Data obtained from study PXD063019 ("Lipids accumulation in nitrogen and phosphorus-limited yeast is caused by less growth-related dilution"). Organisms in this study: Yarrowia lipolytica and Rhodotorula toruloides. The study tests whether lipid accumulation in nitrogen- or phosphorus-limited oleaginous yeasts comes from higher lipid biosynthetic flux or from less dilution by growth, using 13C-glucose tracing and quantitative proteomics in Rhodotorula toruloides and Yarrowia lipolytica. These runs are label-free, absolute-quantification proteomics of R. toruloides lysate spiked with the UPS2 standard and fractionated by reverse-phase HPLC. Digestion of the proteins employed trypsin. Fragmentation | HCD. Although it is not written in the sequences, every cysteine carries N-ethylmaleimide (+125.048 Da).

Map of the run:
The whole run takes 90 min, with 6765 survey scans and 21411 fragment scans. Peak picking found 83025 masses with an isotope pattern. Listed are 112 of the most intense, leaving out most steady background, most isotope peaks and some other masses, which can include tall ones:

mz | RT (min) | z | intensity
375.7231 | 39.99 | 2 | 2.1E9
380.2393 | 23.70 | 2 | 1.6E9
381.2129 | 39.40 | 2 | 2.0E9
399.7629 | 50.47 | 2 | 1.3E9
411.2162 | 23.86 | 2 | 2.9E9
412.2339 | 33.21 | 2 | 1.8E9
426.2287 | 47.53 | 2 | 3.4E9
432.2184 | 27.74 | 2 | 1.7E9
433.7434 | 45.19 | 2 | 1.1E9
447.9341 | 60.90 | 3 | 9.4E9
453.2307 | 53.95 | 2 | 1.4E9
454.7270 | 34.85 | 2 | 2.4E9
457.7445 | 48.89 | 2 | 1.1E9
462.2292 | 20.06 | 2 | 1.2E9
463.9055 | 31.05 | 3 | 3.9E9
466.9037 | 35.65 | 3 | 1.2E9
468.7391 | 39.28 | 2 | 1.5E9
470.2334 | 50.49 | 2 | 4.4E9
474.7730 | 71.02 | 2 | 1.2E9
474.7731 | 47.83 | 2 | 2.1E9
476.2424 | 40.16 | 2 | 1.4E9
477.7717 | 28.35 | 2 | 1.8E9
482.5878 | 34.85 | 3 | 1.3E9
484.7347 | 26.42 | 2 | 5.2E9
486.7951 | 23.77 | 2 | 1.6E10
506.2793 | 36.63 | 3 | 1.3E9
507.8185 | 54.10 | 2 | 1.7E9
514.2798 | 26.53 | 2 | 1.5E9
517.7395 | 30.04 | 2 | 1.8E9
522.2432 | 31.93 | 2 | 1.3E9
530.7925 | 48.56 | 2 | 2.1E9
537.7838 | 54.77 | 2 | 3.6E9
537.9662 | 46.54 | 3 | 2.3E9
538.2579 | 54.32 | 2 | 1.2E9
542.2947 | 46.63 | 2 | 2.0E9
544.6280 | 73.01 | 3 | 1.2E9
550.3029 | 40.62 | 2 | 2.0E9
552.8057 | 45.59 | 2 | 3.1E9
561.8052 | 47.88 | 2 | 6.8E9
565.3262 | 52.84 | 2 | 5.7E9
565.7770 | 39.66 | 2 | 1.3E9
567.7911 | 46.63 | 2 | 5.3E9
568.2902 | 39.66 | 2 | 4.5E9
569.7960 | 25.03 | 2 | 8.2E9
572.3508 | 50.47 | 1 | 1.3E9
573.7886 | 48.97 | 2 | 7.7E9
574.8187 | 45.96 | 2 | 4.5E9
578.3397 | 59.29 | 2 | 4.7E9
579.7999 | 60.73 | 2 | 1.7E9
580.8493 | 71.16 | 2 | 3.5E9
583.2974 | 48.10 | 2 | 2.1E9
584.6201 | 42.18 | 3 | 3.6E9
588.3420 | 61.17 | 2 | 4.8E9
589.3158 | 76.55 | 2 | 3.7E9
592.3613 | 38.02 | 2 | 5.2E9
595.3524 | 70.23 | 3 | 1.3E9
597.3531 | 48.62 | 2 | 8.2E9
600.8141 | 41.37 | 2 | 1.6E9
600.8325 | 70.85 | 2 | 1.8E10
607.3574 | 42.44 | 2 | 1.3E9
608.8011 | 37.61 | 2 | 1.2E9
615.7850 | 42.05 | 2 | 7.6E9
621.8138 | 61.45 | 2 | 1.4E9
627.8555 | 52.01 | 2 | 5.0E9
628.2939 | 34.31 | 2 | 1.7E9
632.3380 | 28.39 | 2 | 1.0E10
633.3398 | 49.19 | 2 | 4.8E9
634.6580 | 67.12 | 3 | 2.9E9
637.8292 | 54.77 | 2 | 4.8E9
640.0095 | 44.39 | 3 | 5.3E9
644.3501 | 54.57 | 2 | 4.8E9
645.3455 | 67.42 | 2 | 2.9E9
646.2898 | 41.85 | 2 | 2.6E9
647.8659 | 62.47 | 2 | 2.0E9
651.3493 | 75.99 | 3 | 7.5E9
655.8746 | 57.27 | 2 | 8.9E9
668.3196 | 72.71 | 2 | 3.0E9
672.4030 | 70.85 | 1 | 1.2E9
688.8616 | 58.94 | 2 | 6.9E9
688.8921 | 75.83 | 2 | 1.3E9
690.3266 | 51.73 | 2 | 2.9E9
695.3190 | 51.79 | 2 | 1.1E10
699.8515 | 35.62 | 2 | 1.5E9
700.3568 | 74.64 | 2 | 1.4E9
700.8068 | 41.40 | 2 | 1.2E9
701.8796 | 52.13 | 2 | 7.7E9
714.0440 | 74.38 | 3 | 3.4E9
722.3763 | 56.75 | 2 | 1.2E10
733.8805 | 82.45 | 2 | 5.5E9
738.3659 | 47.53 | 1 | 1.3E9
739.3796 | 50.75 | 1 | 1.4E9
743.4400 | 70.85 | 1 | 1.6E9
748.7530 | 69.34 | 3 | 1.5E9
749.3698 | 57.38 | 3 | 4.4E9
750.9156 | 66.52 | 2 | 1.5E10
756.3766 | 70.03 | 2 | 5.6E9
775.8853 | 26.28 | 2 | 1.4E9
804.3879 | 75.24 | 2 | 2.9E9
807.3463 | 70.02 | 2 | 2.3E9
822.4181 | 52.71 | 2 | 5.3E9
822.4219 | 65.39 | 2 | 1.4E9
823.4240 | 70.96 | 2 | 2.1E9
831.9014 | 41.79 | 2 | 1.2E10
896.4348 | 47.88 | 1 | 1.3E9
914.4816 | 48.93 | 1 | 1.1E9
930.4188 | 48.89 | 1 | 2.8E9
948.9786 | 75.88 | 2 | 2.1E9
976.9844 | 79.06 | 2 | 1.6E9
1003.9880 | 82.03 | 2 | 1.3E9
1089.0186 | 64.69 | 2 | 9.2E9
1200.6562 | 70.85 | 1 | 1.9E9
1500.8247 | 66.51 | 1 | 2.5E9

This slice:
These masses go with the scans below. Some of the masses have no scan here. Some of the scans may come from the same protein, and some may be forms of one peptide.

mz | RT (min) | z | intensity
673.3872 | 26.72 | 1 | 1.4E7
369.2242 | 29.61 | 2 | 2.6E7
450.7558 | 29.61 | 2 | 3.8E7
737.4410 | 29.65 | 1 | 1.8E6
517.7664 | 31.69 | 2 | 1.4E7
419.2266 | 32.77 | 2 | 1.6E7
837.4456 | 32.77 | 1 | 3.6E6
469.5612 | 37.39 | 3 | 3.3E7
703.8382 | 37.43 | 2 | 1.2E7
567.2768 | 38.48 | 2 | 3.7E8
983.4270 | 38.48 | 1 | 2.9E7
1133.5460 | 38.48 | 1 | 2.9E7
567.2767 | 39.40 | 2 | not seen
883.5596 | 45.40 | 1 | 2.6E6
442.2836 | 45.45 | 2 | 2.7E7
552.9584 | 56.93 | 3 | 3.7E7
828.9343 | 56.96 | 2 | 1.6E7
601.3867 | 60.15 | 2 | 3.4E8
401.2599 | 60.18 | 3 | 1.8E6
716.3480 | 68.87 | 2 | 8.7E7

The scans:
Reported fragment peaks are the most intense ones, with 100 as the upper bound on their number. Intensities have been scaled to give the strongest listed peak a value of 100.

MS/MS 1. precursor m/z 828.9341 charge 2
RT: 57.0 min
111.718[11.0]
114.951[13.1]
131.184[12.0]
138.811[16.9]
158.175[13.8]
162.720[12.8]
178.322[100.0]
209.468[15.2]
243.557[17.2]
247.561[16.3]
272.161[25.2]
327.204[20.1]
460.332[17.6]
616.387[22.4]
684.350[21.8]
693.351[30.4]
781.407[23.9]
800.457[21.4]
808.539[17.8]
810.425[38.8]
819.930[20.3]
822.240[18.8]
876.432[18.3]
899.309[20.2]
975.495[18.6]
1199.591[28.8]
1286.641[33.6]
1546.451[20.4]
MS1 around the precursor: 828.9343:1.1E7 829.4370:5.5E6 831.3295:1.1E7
Interpreted peaks:
y(7)+ 876.432
y(8)+ +V 975.495
y(10)+ +SH 1199.591
y(11)+ +S 1286.641
y(12)++ +V 693.351
b(3)+ +TGI 272.161
b(8)+ 781.407
y(12)-H2O++ 684.350
precursor-H2O++ 819.930
Shortlist:
#1 TGIVSSHVLMENLEK, probability 90%

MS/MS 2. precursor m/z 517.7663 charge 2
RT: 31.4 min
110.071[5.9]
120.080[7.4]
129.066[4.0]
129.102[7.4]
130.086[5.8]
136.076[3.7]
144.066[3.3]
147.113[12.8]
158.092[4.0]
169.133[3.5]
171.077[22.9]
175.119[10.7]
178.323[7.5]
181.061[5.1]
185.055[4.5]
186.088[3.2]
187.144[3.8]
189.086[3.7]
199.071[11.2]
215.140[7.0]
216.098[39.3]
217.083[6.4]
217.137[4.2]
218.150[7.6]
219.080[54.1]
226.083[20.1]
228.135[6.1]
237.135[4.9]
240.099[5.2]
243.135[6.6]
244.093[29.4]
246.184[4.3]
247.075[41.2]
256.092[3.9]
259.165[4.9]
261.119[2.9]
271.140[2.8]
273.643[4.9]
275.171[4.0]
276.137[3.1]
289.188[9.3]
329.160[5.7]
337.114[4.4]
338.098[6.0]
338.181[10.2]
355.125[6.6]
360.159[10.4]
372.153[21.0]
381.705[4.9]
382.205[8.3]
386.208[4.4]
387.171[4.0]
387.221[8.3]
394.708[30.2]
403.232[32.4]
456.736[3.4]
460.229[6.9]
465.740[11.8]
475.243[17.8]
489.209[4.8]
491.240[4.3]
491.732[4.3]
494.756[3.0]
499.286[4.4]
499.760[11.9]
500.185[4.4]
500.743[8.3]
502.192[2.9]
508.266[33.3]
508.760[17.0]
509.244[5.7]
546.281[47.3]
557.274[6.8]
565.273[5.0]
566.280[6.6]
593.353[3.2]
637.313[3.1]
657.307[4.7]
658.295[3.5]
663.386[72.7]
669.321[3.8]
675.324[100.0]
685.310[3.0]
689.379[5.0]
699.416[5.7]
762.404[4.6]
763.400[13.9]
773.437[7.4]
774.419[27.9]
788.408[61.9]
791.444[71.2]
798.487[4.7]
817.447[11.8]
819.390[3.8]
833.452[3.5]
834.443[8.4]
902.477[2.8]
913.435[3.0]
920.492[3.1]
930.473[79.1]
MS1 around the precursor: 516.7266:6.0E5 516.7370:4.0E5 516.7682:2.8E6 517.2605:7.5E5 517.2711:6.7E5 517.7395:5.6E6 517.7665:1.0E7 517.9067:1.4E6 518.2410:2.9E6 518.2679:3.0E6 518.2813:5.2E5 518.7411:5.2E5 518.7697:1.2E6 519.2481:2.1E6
Interpreted peaks: -
Shortlist: no reliable match
Part of the spectrum fits: DMIEAHYR, 2+, precursor 517.74. Ions: y(1)+ 175.119, b(2)+ 247.075, y(2)+ 338.181, b(3)+ 360.159, y(3)+ 475.243, y(4)+ 546.281, y(5)+ 675.324, y(6)+ 788.408

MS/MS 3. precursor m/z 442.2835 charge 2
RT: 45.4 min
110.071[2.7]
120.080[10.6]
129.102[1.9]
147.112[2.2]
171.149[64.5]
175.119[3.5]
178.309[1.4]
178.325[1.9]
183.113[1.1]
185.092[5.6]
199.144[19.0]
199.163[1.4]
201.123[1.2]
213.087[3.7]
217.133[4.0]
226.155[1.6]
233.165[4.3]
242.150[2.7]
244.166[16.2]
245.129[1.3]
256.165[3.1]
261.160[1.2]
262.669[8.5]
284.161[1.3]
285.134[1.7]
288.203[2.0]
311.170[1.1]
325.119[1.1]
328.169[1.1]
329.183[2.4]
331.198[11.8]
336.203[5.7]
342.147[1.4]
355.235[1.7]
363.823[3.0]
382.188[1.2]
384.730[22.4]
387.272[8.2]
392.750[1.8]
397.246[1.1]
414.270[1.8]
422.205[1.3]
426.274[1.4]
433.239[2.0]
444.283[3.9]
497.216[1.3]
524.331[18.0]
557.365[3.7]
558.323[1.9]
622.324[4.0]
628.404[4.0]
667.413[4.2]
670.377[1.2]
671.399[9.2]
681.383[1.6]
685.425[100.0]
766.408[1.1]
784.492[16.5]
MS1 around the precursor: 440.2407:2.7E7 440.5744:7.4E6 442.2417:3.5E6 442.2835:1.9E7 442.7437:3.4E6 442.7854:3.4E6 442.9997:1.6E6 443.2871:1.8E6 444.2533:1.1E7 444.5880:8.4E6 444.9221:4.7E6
Interpreted peaks:
y(1)+ +K 147.112
y(2)+ +P 244.166
y(3)+ +S 331.198
y(4)+ +L 444.283
y(5)+ +L 557.365
y(6)+ +A 628.404
y(7)+ +G 685.425
y(8)+ +V 784.492
y(8)++ 392.750
b(2)+ +VV 199.144
b(3)+ +G 256.165
y(1)-H2O+ 129.102
y(2)-H2O+ 226.155
y(4)-H2O+ 426.274
y(7)-H2O+ 667.413
a(2)+ 171.149
int(LS-H2O) 183.113
int(SP) 185.092
int(LS) 201.123
int(GAL) 242.150
int(GALL) 355.235
Shortlist:
#1 VVGALLSPK, probability 99%

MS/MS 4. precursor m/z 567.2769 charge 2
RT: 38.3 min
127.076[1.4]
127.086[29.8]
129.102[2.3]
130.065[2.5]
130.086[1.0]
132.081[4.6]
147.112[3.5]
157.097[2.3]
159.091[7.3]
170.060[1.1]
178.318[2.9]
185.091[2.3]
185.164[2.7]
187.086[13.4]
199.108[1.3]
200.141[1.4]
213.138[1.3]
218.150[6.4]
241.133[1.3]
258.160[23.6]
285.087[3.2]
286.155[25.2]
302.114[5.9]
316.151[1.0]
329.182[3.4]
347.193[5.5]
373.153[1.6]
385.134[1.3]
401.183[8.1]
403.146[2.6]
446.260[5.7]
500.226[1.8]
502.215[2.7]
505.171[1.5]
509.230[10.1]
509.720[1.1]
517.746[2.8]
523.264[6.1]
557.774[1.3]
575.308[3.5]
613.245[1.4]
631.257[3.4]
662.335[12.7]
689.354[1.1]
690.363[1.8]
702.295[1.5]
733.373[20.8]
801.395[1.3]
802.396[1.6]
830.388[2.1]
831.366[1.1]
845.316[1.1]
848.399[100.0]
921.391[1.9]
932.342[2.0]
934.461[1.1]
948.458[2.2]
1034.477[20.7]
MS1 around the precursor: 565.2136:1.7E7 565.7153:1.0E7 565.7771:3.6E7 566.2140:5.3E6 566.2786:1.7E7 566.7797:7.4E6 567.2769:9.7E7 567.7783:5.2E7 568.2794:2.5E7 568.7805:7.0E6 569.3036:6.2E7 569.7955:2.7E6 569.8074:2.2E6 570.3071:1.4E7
Interpreted peaks:
y(1)+ +K 147.112
y(2)+ +A 218.150
y(3)+ +E 347.193
y(4)+ +V 446.260
y(5)+ +E 575.308
y(6)+ +S 662.335
y(7)+ +A 733.373
y(8)+ +D 848.399
y(9)+ +W 1034.477
y(9)++ 517.746
b(2)+ +VW 286.155
b(3)+ +D 401.183
y(1)-H2O+ 129.102
y(1)-NH3+ 130.086
y(2)-H2O+ 200.141
y(3)-H2O+ 329.182
y(8)-H2O+ 830.388
y(8)-NH3+ 831.366
y(9)-NH3++ 509.230
a(2)+ 258.160
int(WD) 302.114
int(SEV) 316.151
int(WDA) 373.153
int(DASE) 403.146
imm W 159.091
Shortlist:
#1 VWDASEVEAK, probability 99%

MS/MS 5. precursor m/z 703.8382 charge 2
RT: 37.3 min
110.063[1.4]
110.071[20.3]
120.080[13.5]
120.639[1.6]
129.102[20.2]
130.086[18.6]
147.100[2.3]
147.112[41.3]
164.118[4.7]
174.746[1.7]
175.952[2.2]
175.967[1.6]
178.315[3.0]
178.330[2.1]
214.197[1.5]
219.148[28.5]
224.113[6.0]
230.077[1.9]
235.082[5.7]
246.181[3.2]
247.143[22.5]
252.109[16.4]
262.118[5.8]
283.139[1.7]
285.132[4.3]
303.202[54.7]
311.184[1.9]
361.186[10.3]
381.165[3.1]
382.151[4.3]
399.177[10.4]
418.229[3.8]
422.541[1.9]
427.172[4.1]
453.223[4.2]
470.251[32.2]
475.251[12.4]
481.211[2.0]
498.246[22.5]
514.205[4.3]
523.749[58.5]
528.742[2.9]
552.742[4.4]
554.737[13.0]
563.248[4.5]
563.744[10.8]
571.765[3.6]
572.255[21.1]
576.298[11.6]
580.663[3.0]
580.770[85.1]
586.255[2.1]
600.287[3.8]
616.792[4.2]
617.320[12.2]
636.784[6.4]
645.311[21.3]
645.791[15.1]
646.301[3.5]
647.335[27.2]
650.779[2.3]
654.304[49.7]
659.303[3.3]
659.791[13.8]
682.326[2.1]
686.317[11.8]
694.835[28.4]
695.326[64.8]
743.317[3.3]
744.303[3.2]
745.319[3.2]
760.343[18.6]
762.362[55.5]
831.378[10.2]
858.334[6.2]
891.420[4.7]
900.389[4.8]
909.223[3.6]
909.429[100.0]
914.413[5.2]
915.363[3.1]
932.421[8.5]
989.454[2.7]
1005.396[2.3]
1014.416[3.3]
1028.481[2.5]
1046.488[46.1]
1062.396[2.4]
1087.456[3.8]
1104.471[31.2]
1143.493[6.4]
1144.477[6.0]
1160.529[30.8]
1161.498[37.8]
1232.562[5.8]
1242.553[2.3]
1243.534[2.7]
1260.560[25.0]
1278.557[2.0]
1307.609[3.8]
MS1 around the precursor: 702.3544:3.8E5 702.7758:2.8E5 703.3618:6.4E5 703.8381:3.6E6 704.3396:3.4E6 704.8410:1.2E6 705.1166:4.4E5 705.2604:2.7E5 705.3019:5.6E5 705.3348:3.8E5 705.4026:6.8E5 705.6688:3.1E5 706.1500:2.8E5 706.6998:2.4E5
Interpreted peaks:
y(1)+ +K 147.112
y(2)+ +V 246.181
y(3)+ +G 303.202
y(4)+ +D 418.229
y(5)+ +G 475.251
y(6)+ +T 576.298
y(7)+ +A 647.335
y(8)+ +D 762.362
y(9)+ +F 909.429
y(10)+ +H 1046.488
y(10)++ 523.749
y(11)+ +N 1160.529
y(11)++ 580.770
y(12)+ +F 1307.609
y(12)++ 654.304
b(2)+ +VF 247.143
b(3)+ +N 361.186
b(4)+ +H 498.246
b(5)+ +F 645.311
b(6)+ +D 760.343
b(7)+ +A 831.378
b(8)+ +T 932.421
b(9)+ +G 989.454
b(10)+ +D 1104.471
b(10)++ 552.742
b(11)+ +G 1161.498
b(12)+ +V 1260.560
y(1)-H2O+ 129.102
y(1)-NH3+ 130.086
y(9)-H2O+ 891.420
y(10)-H2O+ 1028.481
y(11)-H2O++ 571.765
y(12)-NH3++ 645.791
b(6)-NH3+ 743.317
b(8)-H2O+ 914.413
b(10)-NH3+ 1087.456
b(11)-H2O+ 1143.493
b(11)-NH3+ 1144.477
b(12)-H2O+ 1242.553
b(12)-NH3+ 1243.534
a(2)+ 219.148
a(4)+ 470.251
a(5)+ 617.320
a(12)+ 1232.562
precursor-H2O++ 694.835
precursor-NH3++ 695.326
int(NH-CO) 224.113
int(GDG) 230.077
int(NH) 252.109
int(FN) 262.118
int(HF) 285.132
int(FNH) 399.177
int(NHFD) 514.205
imm H 110.071
imm F 120.080
Shortlist:
#1 VFNHFDATGDGVK, probability 99%

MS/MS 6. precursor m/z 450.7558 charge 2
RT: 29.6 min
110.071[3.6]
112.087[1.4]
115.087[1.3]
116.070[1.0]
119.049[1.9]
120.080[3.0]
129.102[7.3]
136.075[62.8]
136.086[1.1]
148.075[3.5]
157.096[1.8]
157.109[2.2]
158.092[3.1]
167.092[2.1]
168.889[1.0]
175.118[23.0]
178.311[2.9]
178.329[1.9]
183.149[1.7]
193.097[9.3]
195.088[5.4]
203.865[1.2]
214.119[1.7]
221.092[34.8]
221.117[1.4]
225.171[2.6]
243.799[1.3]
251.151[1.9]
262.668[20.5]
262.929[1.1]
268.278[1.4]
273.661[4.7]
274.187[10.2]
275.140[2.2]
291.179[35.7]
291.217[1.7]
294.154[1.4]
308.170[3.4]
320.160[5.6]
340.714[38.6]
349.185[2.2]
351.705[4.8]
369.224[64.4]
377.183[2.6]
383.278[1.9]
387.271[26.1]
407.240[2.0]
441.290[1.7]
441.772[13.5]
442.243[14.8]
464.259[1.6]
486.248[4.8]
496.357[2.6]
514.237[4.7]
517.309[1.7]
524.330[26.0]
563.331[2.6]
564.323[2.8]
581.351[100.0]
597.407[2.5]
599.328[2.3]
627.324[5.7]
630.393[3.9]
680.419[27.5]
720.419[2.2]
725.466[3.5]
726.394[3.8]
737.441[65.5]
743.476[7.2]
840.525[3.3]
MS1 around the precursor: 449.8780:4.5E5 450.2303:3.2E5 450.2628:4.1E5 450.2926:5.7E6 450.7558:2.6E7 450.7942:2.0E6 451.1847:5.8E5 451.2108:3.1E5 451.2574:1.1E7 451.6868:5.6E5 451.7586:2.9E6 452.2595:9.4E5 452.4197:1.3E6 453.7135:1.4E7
Interpreted peaks:
y(1)+ +R 175.118
y(2)+ +V 274.187
y(3)+ +L 387.271
y(4)+ +H 524.330
y(4)++ 262.668
y(5)+ +G 581.351
y(5)++ 291.179
y(6)+ +V 680.419
y(6)++ 340.714
y(7)+ +G 737.441
y(7)++ 369.224
b(2)+ +YG 221.092
b(3)+ +V 320.160
b(4)+ +G 377.183
b(5)+ +H 514.237
b(6)+ +L 627.324
b(7)+ +V 726.394
y(1)-H2O+ 157.109
y(1)-NH3+ 158.092
y(5)-NH3+ 564.323
y(7)-NH3+ 720.419
a(2)+ 193.097
a(4)+ 349.185
a(5)+ 486.248
a(6)+ 599.328
precursor-NH3++ 442.243
int(GV-CO) 129.102
int(GV) 157.096
int(GH-CO) 167.092
int(GH) 195.088
int(GVG) 214.119
int(HL) 251.151
int(VGH) 294.154
int(GHL) 308.170
int(VGHL) 407.240
imm H 110.071
imm R-NH3 112.087
imm Y 136.075
Shortlist:
#1 YGVGHLVR, probability 99%

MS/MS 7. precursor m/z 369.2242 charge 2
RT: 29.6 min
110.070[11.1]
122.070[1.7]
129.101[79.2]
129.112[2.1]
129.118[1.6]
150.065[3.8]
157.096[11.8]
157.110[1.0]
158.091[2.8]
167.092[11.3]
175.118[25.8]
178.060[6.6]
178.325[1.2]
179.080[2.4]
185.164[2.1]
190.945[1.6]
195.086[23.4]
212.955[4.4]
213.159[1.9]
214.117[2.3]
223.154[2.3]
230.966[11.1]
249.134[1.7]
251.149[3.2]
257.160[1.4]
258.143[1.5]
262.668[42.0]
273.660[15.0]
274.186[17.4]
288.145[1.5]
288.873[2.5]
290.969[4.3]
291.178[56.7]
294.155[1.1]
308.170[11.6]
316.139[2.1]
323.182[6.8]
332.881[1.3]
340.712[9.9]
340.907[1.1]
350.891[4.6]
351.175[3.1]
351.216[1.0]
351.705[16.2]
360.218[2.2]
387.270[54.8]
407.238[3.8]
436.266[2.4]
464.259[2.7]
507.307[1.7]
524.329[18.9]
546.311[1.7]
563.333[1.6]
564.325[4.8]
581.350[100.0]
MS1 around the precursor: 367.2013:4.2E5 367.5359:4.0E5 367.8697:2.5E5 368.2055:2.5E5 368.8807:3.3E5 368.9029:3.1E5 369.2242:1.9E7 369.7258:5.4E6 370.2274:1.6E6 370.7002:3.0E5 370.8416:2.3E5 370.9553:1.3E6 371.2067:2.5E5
Compared with scan 6, this peptide measures about 163.06 Da lighter. The two peak together, so the shorter may have broken off the longer in the ion source. The peaks in common include scan 6's y(1)+, y(2)+, y(3)+, y(4)+, y(4)++, y(5)+, y(5)++ and y(6)++. Shifted by that mass: scan 6's b(3)+ to 157.096 (b(2)+ here), b(4)+ to 214.117 (b(3)+ here), b(5)+ to 351.175 (b(4)+ here), b(6)+ to 464.259 (b(5)+ here), b(7)+ to 563.333 (b(6)+ here).
Interpreted peaks:
y(1)+ +R 175.118
y(2)+ +V 274.186
y(3)+ +L 387.270
y(4)+ +H 524.329
y(4)++ 262.668
y(5)+ +G 581.350
y(5)++ 291.178
y(6)++ +V 340.712
b(2)+ +GV 157.096
b(3)+ +G 214.117
b(4)+ +H 351.175
b(5)+ +L 464.259
b(6)+ +V 563.333
y(1)-NH3+ 158.091
y(2)-NH3+ 257.160
y(5)-NH3+ 564.325
a(2)+ 129.101
a(4)+ 323.182
a(5)+ 436.266
precursor-H2O++ 360.218
int(GH-CO) 167.092
int(LV-CO) 185.164
int(GH) 195.086
int(LV) 213.159
int(HL-CO) 223.154
int(HL) 251.149
int(VGH) 294.155
int(GHL) 308.170
int(VGHL) 407.238
imm H 110.070
imm R 129.112
Shortlist:
#1 GVGHLVR, probability 99%

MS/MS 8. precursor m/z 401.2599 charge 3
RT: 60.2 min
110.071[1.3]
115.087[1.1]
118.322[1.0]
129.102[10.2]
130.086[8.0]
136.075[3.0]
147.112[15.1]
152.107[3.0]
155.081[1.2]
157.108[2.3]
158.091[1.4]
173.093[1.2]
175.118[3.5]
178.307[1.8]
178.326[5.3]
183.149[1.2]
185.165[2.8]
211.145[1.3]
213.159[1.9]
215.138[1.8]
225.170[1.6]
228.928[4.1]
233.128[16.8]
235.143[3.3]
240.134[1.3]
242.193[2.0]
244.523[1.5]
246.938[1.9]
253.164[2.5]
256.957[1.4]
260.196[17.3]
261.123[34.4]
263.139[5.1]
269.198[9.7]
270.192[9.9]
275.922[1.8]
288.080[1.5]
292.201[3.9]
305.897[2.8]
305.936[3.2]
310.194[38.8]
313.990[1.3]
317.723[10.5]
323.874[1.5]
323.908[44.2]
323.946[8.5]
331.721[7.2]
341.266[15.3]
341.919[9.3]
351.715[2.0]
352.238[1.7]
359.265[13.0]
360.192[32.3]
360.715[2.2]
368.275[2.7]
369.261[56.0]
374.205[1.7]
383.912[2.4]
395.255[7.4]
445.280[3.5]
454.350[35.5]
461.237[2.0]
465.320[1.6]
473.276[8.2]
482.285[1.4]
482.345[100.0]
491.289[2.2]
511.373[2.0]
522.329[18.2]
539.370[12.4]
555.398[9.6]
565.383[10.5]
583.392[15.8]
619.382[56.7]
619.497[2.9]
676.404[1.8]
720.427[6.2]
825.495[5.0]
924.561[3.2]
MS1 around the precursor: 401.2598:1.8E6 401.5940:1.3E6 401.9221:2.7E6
Interpreted peaks:
y(1)+ +K 147.112
y(2)+ +L 260.196
y(3)+ +V 359.265
y(4)+ +Y 522.329
y(5)+ +P 619.382
y(5)++ 310.194
y(6)+ +T 720.427
y(6)++ 360.715
b(2)+ +RL 270.192
b(3)+ +V 369.261
b(4)+ +L 482.345
b(5)+ +T 583.392
b(5)++ 292.201
y(1)-H2O+ 129.102
y(1)-NH3+ 130.086
y(6)-H2O++ 351.715
b(2)-NH3+ 253.164
b(3)-NH3+ 352.238
b(4)-NH3+ 465.320
b(5)-H2O+ 565.383
b(6)-H2O++ 331.721
b(7)-H2O+ 825.495
b(8)-H2O+ 924.561
a(3)+ 341.266
a(4)+ 454.350
a(5)+ 555.398
precursor-H2O+++ 395.255
int(LV-CO) 185.165
int(LV) 213.159
int(LT) 215.138
int(PY-CO) 233.128
int(YV-CO) 235.143
int(PY) 261.123
int(YV) 263.139
int(PYV) 360.192
int(TPYV) 461.237
int(PYVL) 473.276
imm Y 136.075
Shortlist:
#1 RLVLTPYVLK, probability 99%

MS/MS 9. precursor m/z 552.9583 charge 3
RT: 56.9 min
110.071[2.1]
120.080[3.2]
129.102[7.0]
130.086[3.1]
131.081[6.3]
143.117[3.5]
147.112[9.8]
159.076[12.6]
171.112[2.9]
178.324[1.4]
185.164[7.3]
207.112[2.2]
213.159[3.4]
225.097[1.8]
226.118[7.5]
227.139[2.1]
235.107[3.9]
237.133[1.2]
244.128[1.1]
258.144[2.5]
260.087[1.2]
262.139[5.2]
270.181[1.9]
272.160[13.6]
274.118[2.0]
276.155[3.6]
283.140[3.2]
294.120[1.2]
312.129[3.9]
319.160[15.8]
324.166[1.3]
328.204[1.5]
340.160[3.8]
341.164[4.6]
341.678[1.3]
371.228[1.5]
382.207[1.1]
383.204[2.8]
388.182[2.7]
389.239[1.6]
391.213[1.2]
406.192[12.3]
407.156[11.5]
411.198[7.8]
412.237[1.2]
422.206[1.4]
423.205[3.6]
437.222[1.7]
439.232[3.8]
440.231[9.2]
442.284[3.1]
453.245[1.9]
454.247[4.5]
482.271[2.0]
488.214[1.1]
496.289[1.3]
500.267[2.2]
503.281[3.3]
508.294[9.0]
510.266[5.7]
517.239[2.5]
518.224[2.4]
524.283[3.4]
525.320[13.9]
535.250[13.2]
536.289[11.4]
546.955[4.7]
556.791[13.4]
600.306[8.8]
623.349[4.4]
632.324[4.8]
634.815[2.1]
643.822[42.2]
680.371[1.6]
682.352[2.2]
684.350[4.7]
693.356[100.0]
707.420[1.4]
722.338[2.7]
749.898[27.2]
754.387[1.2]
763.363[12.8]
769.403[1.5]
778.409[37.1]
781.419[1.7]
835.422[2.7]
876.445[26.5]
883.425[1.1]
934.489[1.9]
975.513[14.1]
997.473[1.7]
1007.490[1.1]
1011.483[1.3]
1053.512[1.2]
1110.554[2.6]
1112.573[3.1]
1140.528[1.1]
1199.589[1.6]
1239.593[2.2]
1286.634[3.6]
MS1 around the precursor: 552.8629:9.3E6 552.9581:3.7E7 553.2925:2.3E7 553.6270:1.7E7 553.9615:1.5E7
Same neutral mass as scan 1, in a different charge state and at about the same time. The peaks in common include scan 1's b(3)+, b(8)+, y(7)+, y(8)+, y(11)+ and y(12)++.
Interpreted peaks:
y(1)+ +K 147.112
y(2)+ +E 276.155
y(3)+ +L 389.239
y(4)+ +N 503.281
y(5)+ +E 632.324
y(6)+ +M 763.363
y(7)+ +L 876.445
y(8)+ +V 975.513
y(9)+ +H 1112.573
y(9)++ 556.791
y(10)++ +S 600.306
y(11)+ +S 1286.634
y(11)++ 643.822
y(12)++ +V 693.356
y(13)++ +I 749.898
y(13)+++ 500.267
y(14)++ +G 778.409
b(2)+ +TG 159.076
b(3)+ +I 272.160
b(4)+ +V 371.228
b(7)+ +SSH 682.352
b(7)++ 341.678
b(8)+ +V 781.419
b(8)++ 391.213
b(12)++ 634.815
y(1)-H2O+ 129.102
y(1)-NH3+ 130.086
y(2)-H2O+ 258.144
y(12)-H2O++ 684.350
y(14)-H2O++ 769.403
b(8)-H2O++ 382.207
a(2)+ 131.081
precursor-H2O+++ 546.955
int(GI-CO) 143.117
int(GI) 171.112
int(IV-CO) 185.164
int(IV) 213.159
int(SH) 225.097
int(HV) 237.133
int(GIV) 270.181
int(SSH-H2O) 294.120
int(SSH) 312.129
int(SHV) 324.166
int(VSSH) 411.198
int(LMEN) 488.214
imm H 110.071
Shortlist:
#1 TGIVSSHVLMENLEK, probability 99%

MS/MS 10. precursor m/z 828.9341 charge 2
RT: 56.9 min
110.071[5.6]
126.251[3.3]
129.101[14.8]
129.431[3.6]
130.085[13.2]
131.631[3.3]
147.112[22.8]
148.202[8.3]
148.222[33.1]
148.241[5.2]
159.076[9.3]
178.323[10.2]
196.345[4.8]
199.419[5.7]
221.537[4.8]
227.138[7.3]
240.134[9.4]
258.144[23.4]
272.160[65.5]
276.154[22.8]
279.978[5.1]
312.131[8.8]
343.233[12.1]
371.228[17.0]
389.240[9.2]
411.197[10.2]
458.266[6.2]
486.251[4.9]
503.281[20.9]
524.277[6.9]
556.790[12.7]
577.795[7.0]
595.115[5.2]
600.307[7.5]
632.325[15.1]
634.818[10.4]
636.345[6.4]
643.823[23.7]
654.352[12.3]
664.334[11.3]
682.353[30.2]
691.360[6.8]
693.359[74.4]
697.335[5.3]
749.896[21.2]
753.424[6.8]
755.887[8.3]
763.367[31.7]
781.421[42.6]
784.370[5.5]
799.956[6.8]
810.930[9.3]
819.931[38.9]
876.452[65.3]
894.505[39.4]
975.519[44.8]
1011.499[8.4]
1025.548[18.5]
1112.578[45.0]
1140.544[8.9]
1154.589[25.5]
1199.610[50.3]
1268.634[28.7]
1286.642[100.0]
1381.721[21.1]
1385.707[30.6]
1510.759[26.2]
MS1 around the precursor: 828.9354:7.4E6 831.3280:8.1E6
Same precursor as scan 1 and at about the same time. The peaks in common include scan 1's b(3)+, b(8)+, y(7)+, y(10)+, y(11)+ and y(12)++.
Interpreted peaks:
y(1)+ +K 147.112
y(2)+ +E 276.154
y(3)+ +L 389.240
y(4)+ +N 503.281
y(5)+ +E 632.325
y(6)+ +M 763.367
y(7)+ +L 876.452
y(8)+ +V 975.519
y(9)+ +H 1112.578
y(9)++ 556.790
y(10)+ +S 1199.610
y(10)++ 600.307
y(11)+ +S 1286.642
y(11)++ 643.823
y(12)+ +V 1385.707
y(12)++ 693.359
y(13)++ +I 749.896
b(2)+ +TG 159.076
b(3)+ +I 272.160
b(4)+ +V 371.228
b(5)+ +S 458.266
b(7)+ +SH 682.353
b(8)+ +V 781.421
b(9)+ +L 894.505
b(10)+ +M 1025.548
b(11)+ +E 1154.589
b(11)++ 577.795
b(12)+ +N 1268.634
b(12)++ 634.818
b(13)+ +L 1381.721
b(13)++ 691.360
b(14)+ +E 1510.759
b(14)++ 755.887
y(1)-H2O+ 129.101
y(1)-NH3+ 130.085
y(2)-H2O+ 258.144
y(4)-NH3+ 486.251
b(7)-H2O+ 664.334
a(4)+ 343.233
a(8)+ 753.424
precursor-H2O++ 819.931
int(SSH) 312.131
int(VSSH) 411.197
imm H 110.071
Shortlist:
#1 TGIVSSHVLMENLEK, probability 99%

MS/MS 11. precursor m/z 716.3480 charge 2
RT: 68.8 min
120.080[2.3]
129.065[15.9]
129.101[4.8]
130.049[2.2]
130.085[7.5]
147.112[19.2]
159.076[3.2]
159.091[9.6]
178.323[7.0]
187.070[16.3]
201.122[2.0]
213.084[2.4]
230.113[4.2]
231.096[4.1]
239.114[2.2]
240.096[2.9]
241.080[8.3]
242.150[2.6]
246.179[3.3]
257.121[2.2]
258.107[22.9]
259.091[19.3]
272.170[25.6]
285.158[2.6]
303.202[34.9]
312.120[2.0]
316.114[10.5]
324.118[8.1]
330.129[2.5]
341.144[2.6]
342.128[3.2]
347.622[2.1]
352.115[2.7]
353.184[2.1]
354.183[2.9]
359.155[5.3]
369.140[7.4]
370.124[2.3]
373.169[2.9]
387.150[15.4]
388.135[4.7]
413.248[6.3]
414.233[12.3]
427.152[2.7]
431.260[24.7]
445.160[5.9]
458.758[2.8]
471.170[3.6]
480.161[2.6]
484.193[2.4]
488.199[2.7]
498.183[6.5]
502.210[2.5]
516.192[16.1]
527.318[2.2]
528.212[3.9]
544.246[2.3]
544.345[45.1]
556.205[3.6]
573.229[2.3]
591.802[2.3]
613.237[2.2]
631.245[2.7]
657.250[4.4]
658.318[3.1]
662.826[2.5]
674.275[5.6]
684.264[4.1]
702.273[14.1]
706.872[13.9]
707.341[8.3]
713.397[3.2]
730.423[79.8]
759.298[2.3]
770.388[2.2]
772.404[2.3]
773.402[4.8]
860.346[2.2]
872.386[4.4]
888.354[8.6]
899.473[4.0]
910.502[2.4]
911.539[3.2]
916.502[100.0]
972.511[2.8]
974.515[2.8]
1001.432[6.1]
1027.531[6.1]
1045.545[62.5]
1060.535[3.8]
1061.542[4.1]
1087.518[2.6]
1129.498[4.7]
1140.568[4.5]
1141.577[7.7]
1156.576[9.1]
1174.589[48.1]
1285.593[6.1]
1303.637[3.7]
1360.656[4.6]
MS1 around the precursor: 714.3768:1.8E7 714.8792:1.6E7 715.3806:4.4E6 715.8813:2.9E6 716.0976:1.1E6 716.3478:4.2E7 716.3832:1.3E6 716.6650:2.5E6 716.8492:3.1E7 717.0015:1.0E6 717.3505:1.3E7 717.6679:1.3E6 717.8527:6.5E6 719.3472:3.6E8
Interpreted peaks:
y(1)+ +K 147.112
y(2)+ +V 246.179
y(3)+ +G 303.202
y(4)+ +Q 431.260
y(5)+ +L 544.345
y(6)+ +W 730.423
y(7)+ +W 916.502
y(7)++ 458.758
y(8)+ +E 1045.545
y(9)+ +E 1174.589
y(10)+ +E 1303.637
y(11)+ +G 1360.656
b(2)+ +AG 129.065
b(3)+ +E 258.107
b(4)+ +E 387.150
b(5)+ +E 516.192
b(6)+ +W 702.273
b(7)+ +W 888.354
b(8)+ +L 1001.432
b(9)+ +Q 1129.498
b(11)+ +GV 1285.593
y(1)-H2O+ 129.101
y(1)-NH3+ 130.085
y(4)-H2O+ 413.248
y(4)-NH3+ 414.233
y(5)-NH3+ 527.318
y(6)-NH3+ 713.397
y(7)-NH3+ 899.473
y(8)-H2O+ 1027.531
y(9)-H2O+ 1156.576
b(3)-H2O+ 240.096
b(4)-H2O+ 369.140
b(5)-H2O+ 498.183
b(6)-H2O+ 684.264
a(3)+ 230.113
a(4)+ 359.155
a(5)+ 488.199
a(6)+ 674.275
precursor-H2O++ 707.341
int(GE-CO) 159.076
int(GE) 187.070
int(EE-CO) 231.096
int(EE-H2O) 241.080
int(LQ) 242.150
int(EE) 259.091
int(QGV) 285.158
int(GEE) 316.114
int(EEE-H2O) 370.124
int(EEE) 388.135
int(EWW) 502.210
imm W 159.091
Shortlist:
#1 AGEEEWWLQGVK, probability 99%

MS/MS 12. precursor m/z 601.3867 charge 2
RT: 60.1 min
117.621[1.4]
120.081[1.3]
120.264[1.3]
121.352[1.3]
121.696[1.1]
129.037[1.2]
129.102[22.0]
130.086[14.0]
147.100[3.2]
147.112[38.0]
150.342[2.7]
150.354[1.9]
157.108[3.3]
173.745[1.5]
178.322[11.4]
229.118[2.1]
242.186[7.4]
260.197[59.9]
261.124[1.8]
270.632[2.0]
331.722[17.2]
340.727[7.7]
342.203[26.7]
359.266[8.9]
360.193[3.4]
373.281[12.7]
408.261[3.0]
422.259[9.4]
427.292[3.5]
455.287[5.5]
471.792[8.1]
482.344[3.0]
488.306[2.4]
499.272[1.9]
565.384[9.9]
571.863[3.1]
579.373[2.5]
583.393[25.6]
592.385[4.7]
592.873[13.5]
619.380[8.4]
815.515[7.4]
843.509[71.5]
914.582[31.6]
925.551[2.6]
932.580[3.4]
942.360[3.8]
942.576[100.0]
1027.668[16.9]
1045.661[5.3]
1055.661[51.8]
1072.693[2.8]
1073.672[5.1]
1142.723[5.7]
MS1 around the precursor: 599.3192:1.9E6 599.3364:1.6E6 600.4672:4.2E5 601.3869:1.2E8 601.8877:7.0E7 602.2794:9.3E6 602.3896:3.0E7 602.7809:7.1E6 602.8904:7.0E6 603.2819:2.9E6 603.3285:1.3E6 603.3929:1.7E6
The same neutral mass as scan 8, in a different charge state and at about the same time. Recurring here: scan 8's b(4)+, b(5)+, y(1)+, y(2)+, y(3)+ and y(5)+.
Interpreted peaks:
y(1)+ +K 147.112
y(2)+ +L 260.197
y(3)+ +V 359.266
y(5)+ +PY 619.380
y(8)+ +VLT 932.580
y(9)+ +L 1045.661
b(4)+ 482.344
b(5)+ +T 583.393
b(6)++ +P 340.727
b(7)+ +Y 843.509
b(7)++ 422.259
b(8)+ +V 942.576
b(8)++ 471.792
b(9)+ +L 1055.661
y(1)-H2O+ 129.102
y(1)-NH3+ 130.086
y(2)-H2O+ 242.186
b(5)-H2O+ 565.384
b(6)-H2O++ 331.722
b(8)-NH3+ 925.551
a(7)+ 815.515
a(8)+ 914.582
a(9)+ 1027.668
precursor-H2O++ 592.385
precursor-NH3++ 592.873
int(PY) 261.124
int(PYV) 360.193
int(LVLT) 427.292
Shortlist:
#1 RLVLTPYVLK, probability 99%

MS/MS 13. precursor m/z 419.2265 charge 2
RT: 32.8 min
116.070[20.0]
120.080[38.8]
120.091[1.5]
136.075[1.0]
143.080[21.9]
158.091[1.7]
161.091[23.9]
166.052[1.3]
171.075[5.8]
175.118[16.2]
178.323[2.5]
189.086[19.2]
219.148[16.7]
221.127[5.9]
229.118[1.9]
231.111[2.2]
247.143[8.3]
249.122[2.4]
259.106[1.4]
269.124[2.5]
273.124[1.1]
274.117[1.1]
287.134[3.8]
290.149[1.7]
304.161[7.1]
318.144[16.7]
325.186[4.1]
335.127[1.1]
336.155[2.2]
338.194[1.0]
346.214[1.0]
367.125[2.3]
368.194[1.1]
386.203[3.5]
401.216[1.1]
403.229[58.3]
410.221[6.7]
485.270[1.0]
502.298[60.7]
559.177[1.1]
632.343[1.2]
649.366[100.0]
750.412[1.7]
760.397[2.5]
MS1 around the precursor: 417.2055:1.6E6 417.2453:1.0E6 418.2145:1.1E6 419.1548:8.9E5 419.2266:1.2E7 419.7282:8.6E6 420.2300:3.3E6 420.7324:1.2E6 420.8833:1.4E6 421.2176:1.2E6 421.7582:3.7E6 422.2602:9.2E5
Interpreted peaks:
y(1)+ +R 175.118
y(2)+ +E 304.161
y(3)+ +V 403.229
y(4)+ +V 502.298
y(5)+ +F 649.366
y(5)++ 325.186
y(6)+ +T 750.412
b(2)+ +ST 189.086
b(3)+ +F 336.155
y(1)-NH3+ 158.091
y(2)-NH3+ 287.134
y(3)-NH3+ 386.203
y(4)-NH3+ 485.270
y(5)-NH3+ 632.343
b(2)-H2O+ 171.075
b(3)-H2O+ 318.144
a(2)+ 161.091
precursor-H2O++ 410.221
int(FV-CO) 219.148
int(TF-CO) 221.127
int(VE) 229.118
int(TF-H2O) 231.111
int(FV) 247.143
int(TF) 249.122
int(FVV) 346.214
imm F 120.080
Shortlist:
#1 STFVVER, probability 99%

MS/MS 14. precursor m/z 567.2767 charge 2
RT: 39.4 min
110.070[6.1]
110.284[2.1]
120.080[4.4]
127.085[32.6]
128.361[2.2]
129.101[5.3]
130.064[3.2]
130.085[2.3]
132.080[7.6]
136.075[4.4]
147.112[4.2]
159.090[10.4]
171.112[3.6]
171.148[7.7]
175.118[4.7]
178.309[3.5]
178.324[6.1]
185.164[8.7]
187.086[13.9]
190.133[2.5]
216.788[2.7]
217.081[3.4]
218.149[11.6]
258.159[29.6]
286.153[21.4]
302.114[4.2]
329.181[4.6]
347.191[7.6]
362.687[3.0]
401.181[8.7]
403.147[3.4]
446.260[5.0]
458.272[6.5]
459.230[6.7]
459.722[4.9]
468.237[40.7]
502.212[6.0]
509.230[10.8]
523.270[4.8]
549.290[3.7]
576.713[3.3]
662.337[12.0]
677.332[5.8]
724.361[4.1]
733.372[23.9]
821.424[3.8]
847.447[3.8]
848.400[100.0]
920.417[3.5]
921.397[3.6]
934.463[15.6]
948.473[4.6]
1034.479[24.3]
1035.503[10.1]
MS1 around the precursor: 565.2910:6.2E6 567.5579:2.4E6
Same precursor as scan 4. Recurring here: scan 4's y(1)+, y(2)+, y(3)+, y(4)+, y(6)+, y(7)+, y(8)+ and y(9)+.
Interpreted peaks:
y(1)+ +K 147.112
y(2)+ +A 218.149
y(3)+ +E 347.191
y(4)+ +V 446.260
y(6)+ +SE 662.337
y(7)+ +A 733.372
y(8)+ +D 848.400
y(9)+ +W 1034.479
b(2)+ +VW 286.153
b(3)+ +D 401.181
y(1)-H2O+ 129.101
y(1)-NH3+ 130.085
y(3)-H2O+ 329.181
y(9)-NH3++ 509.230
a(2)+ 258.159
int(SE) 217.081
int(WD) 302.114
int(DASE) 403.147
imm W 159.090
Shortlist:
#1 VWDASEVEAK, probability 99%

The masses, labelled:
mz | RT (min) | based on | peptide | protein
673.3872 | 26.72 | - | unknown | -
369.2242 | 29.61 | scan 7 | GVGHLVR | Thiamine diphosphate-binding fold (A0A2T0A4U6)
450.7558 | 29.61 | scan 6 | YGVGHLVR | Thiamine diphosphate-binding fold (A0A2T0A4U6)
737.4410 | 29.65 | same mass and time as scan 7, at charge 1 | GVGHLVR | Thiamine diphosphate-binding fold (A0A2T0A4U6)
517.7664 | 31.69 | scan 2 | unknown | -
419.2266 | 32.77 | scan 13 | STFVVER | L-2-hydroxyglutarate dehydrogenase, mitochondrial (A0A0K3CKF0)
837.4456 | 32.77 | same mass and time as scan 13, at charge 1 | STFVVER | L-2-hydroxyglutarate dehydrogenase, mitochondrial (A0A0K3CKF0)
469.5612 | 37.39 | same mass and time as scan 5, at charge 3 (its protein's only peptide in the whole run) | VFNHFDATGDGVK | carboxypeptidase C (A0A2T0AJ22) (rests on one peptide)
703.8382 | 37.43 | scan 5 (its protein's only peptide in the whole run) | VFNHFDATGDGVK | carboxypeptidase C (A0A2T0AJ22) (rests on one peptide)
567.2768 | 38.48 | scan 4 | VWDASEVEAK | RHTO0S05e01002g1_1 (A0A061AZX1)
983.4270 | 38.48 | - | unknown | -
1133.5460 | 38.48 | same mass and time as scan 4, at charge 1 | VWDASEVEAK | RHTO0S05e01002g1_1 (A0A061AZX1)
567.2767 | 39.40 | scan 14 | VWDASEVEAK | RHTO0S05e01002g1_1 (A0A061AZX1)
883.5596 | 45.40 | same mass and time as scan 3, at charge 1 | VVGALLSPK | L-2-hydroxyglutarate dehydrogenase, mitochondrial (A0A0K3CKF0)
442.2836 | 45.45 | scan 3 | VVGALLSPK | L-2-hydroxyglutarate dehydrogenase, mitochondrial (A0A0K3CKF0)
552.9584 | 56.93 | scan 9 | TGIVSSHVLMENLEK | L-2-hydroxyglutarate dehydrogenase, mitochondrial (A0A0K3CKF0)
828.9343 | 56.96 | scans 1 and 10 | TGIVSSHVLMENLEK | L-2-hydroxyglutarate dehydrogenase, mitochondrial (A0A0K3CKF0)
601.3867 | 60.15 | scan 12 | RLVLTPYVLK | RHTO0S05e01002g1_1 (A0A061AZX1)
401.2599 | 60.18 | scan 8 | RLVLTPYVLK | RHTO0S05e01002g1_1 (A0A061AZX1)
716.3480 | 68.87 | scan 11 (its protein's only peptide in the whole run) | AGEEEWWLQGVK | Small-subunit processome (A0A2T0AAR3) (rests on one peptide)

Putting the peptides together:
- Scans 1, 3, 9, 10 and 13: 3 peptides of L-2-hydroxyglutarate dehydrogenase, mitochondrial (FGENESH: predicted gene_12.165, A0A0K3CKF0). These scans cover residues 44-50 and 157-180 of its 447 residues.
- Scans 4, 8, 12 and 14: 2 peptides of RHTO0S05e01002g1_1 (AAT19DRAFT_15054, A0A061AZX1). These scans cover residues 57-66 and 80-89 of its 138 residues.
- Scans 6 and 7: 2 peptides of Thiamine diphosphate-binding fold (AAT19DRAFT_15791, A0A2T0A4U6). These scans cover residues 342-349 of its 684 residues.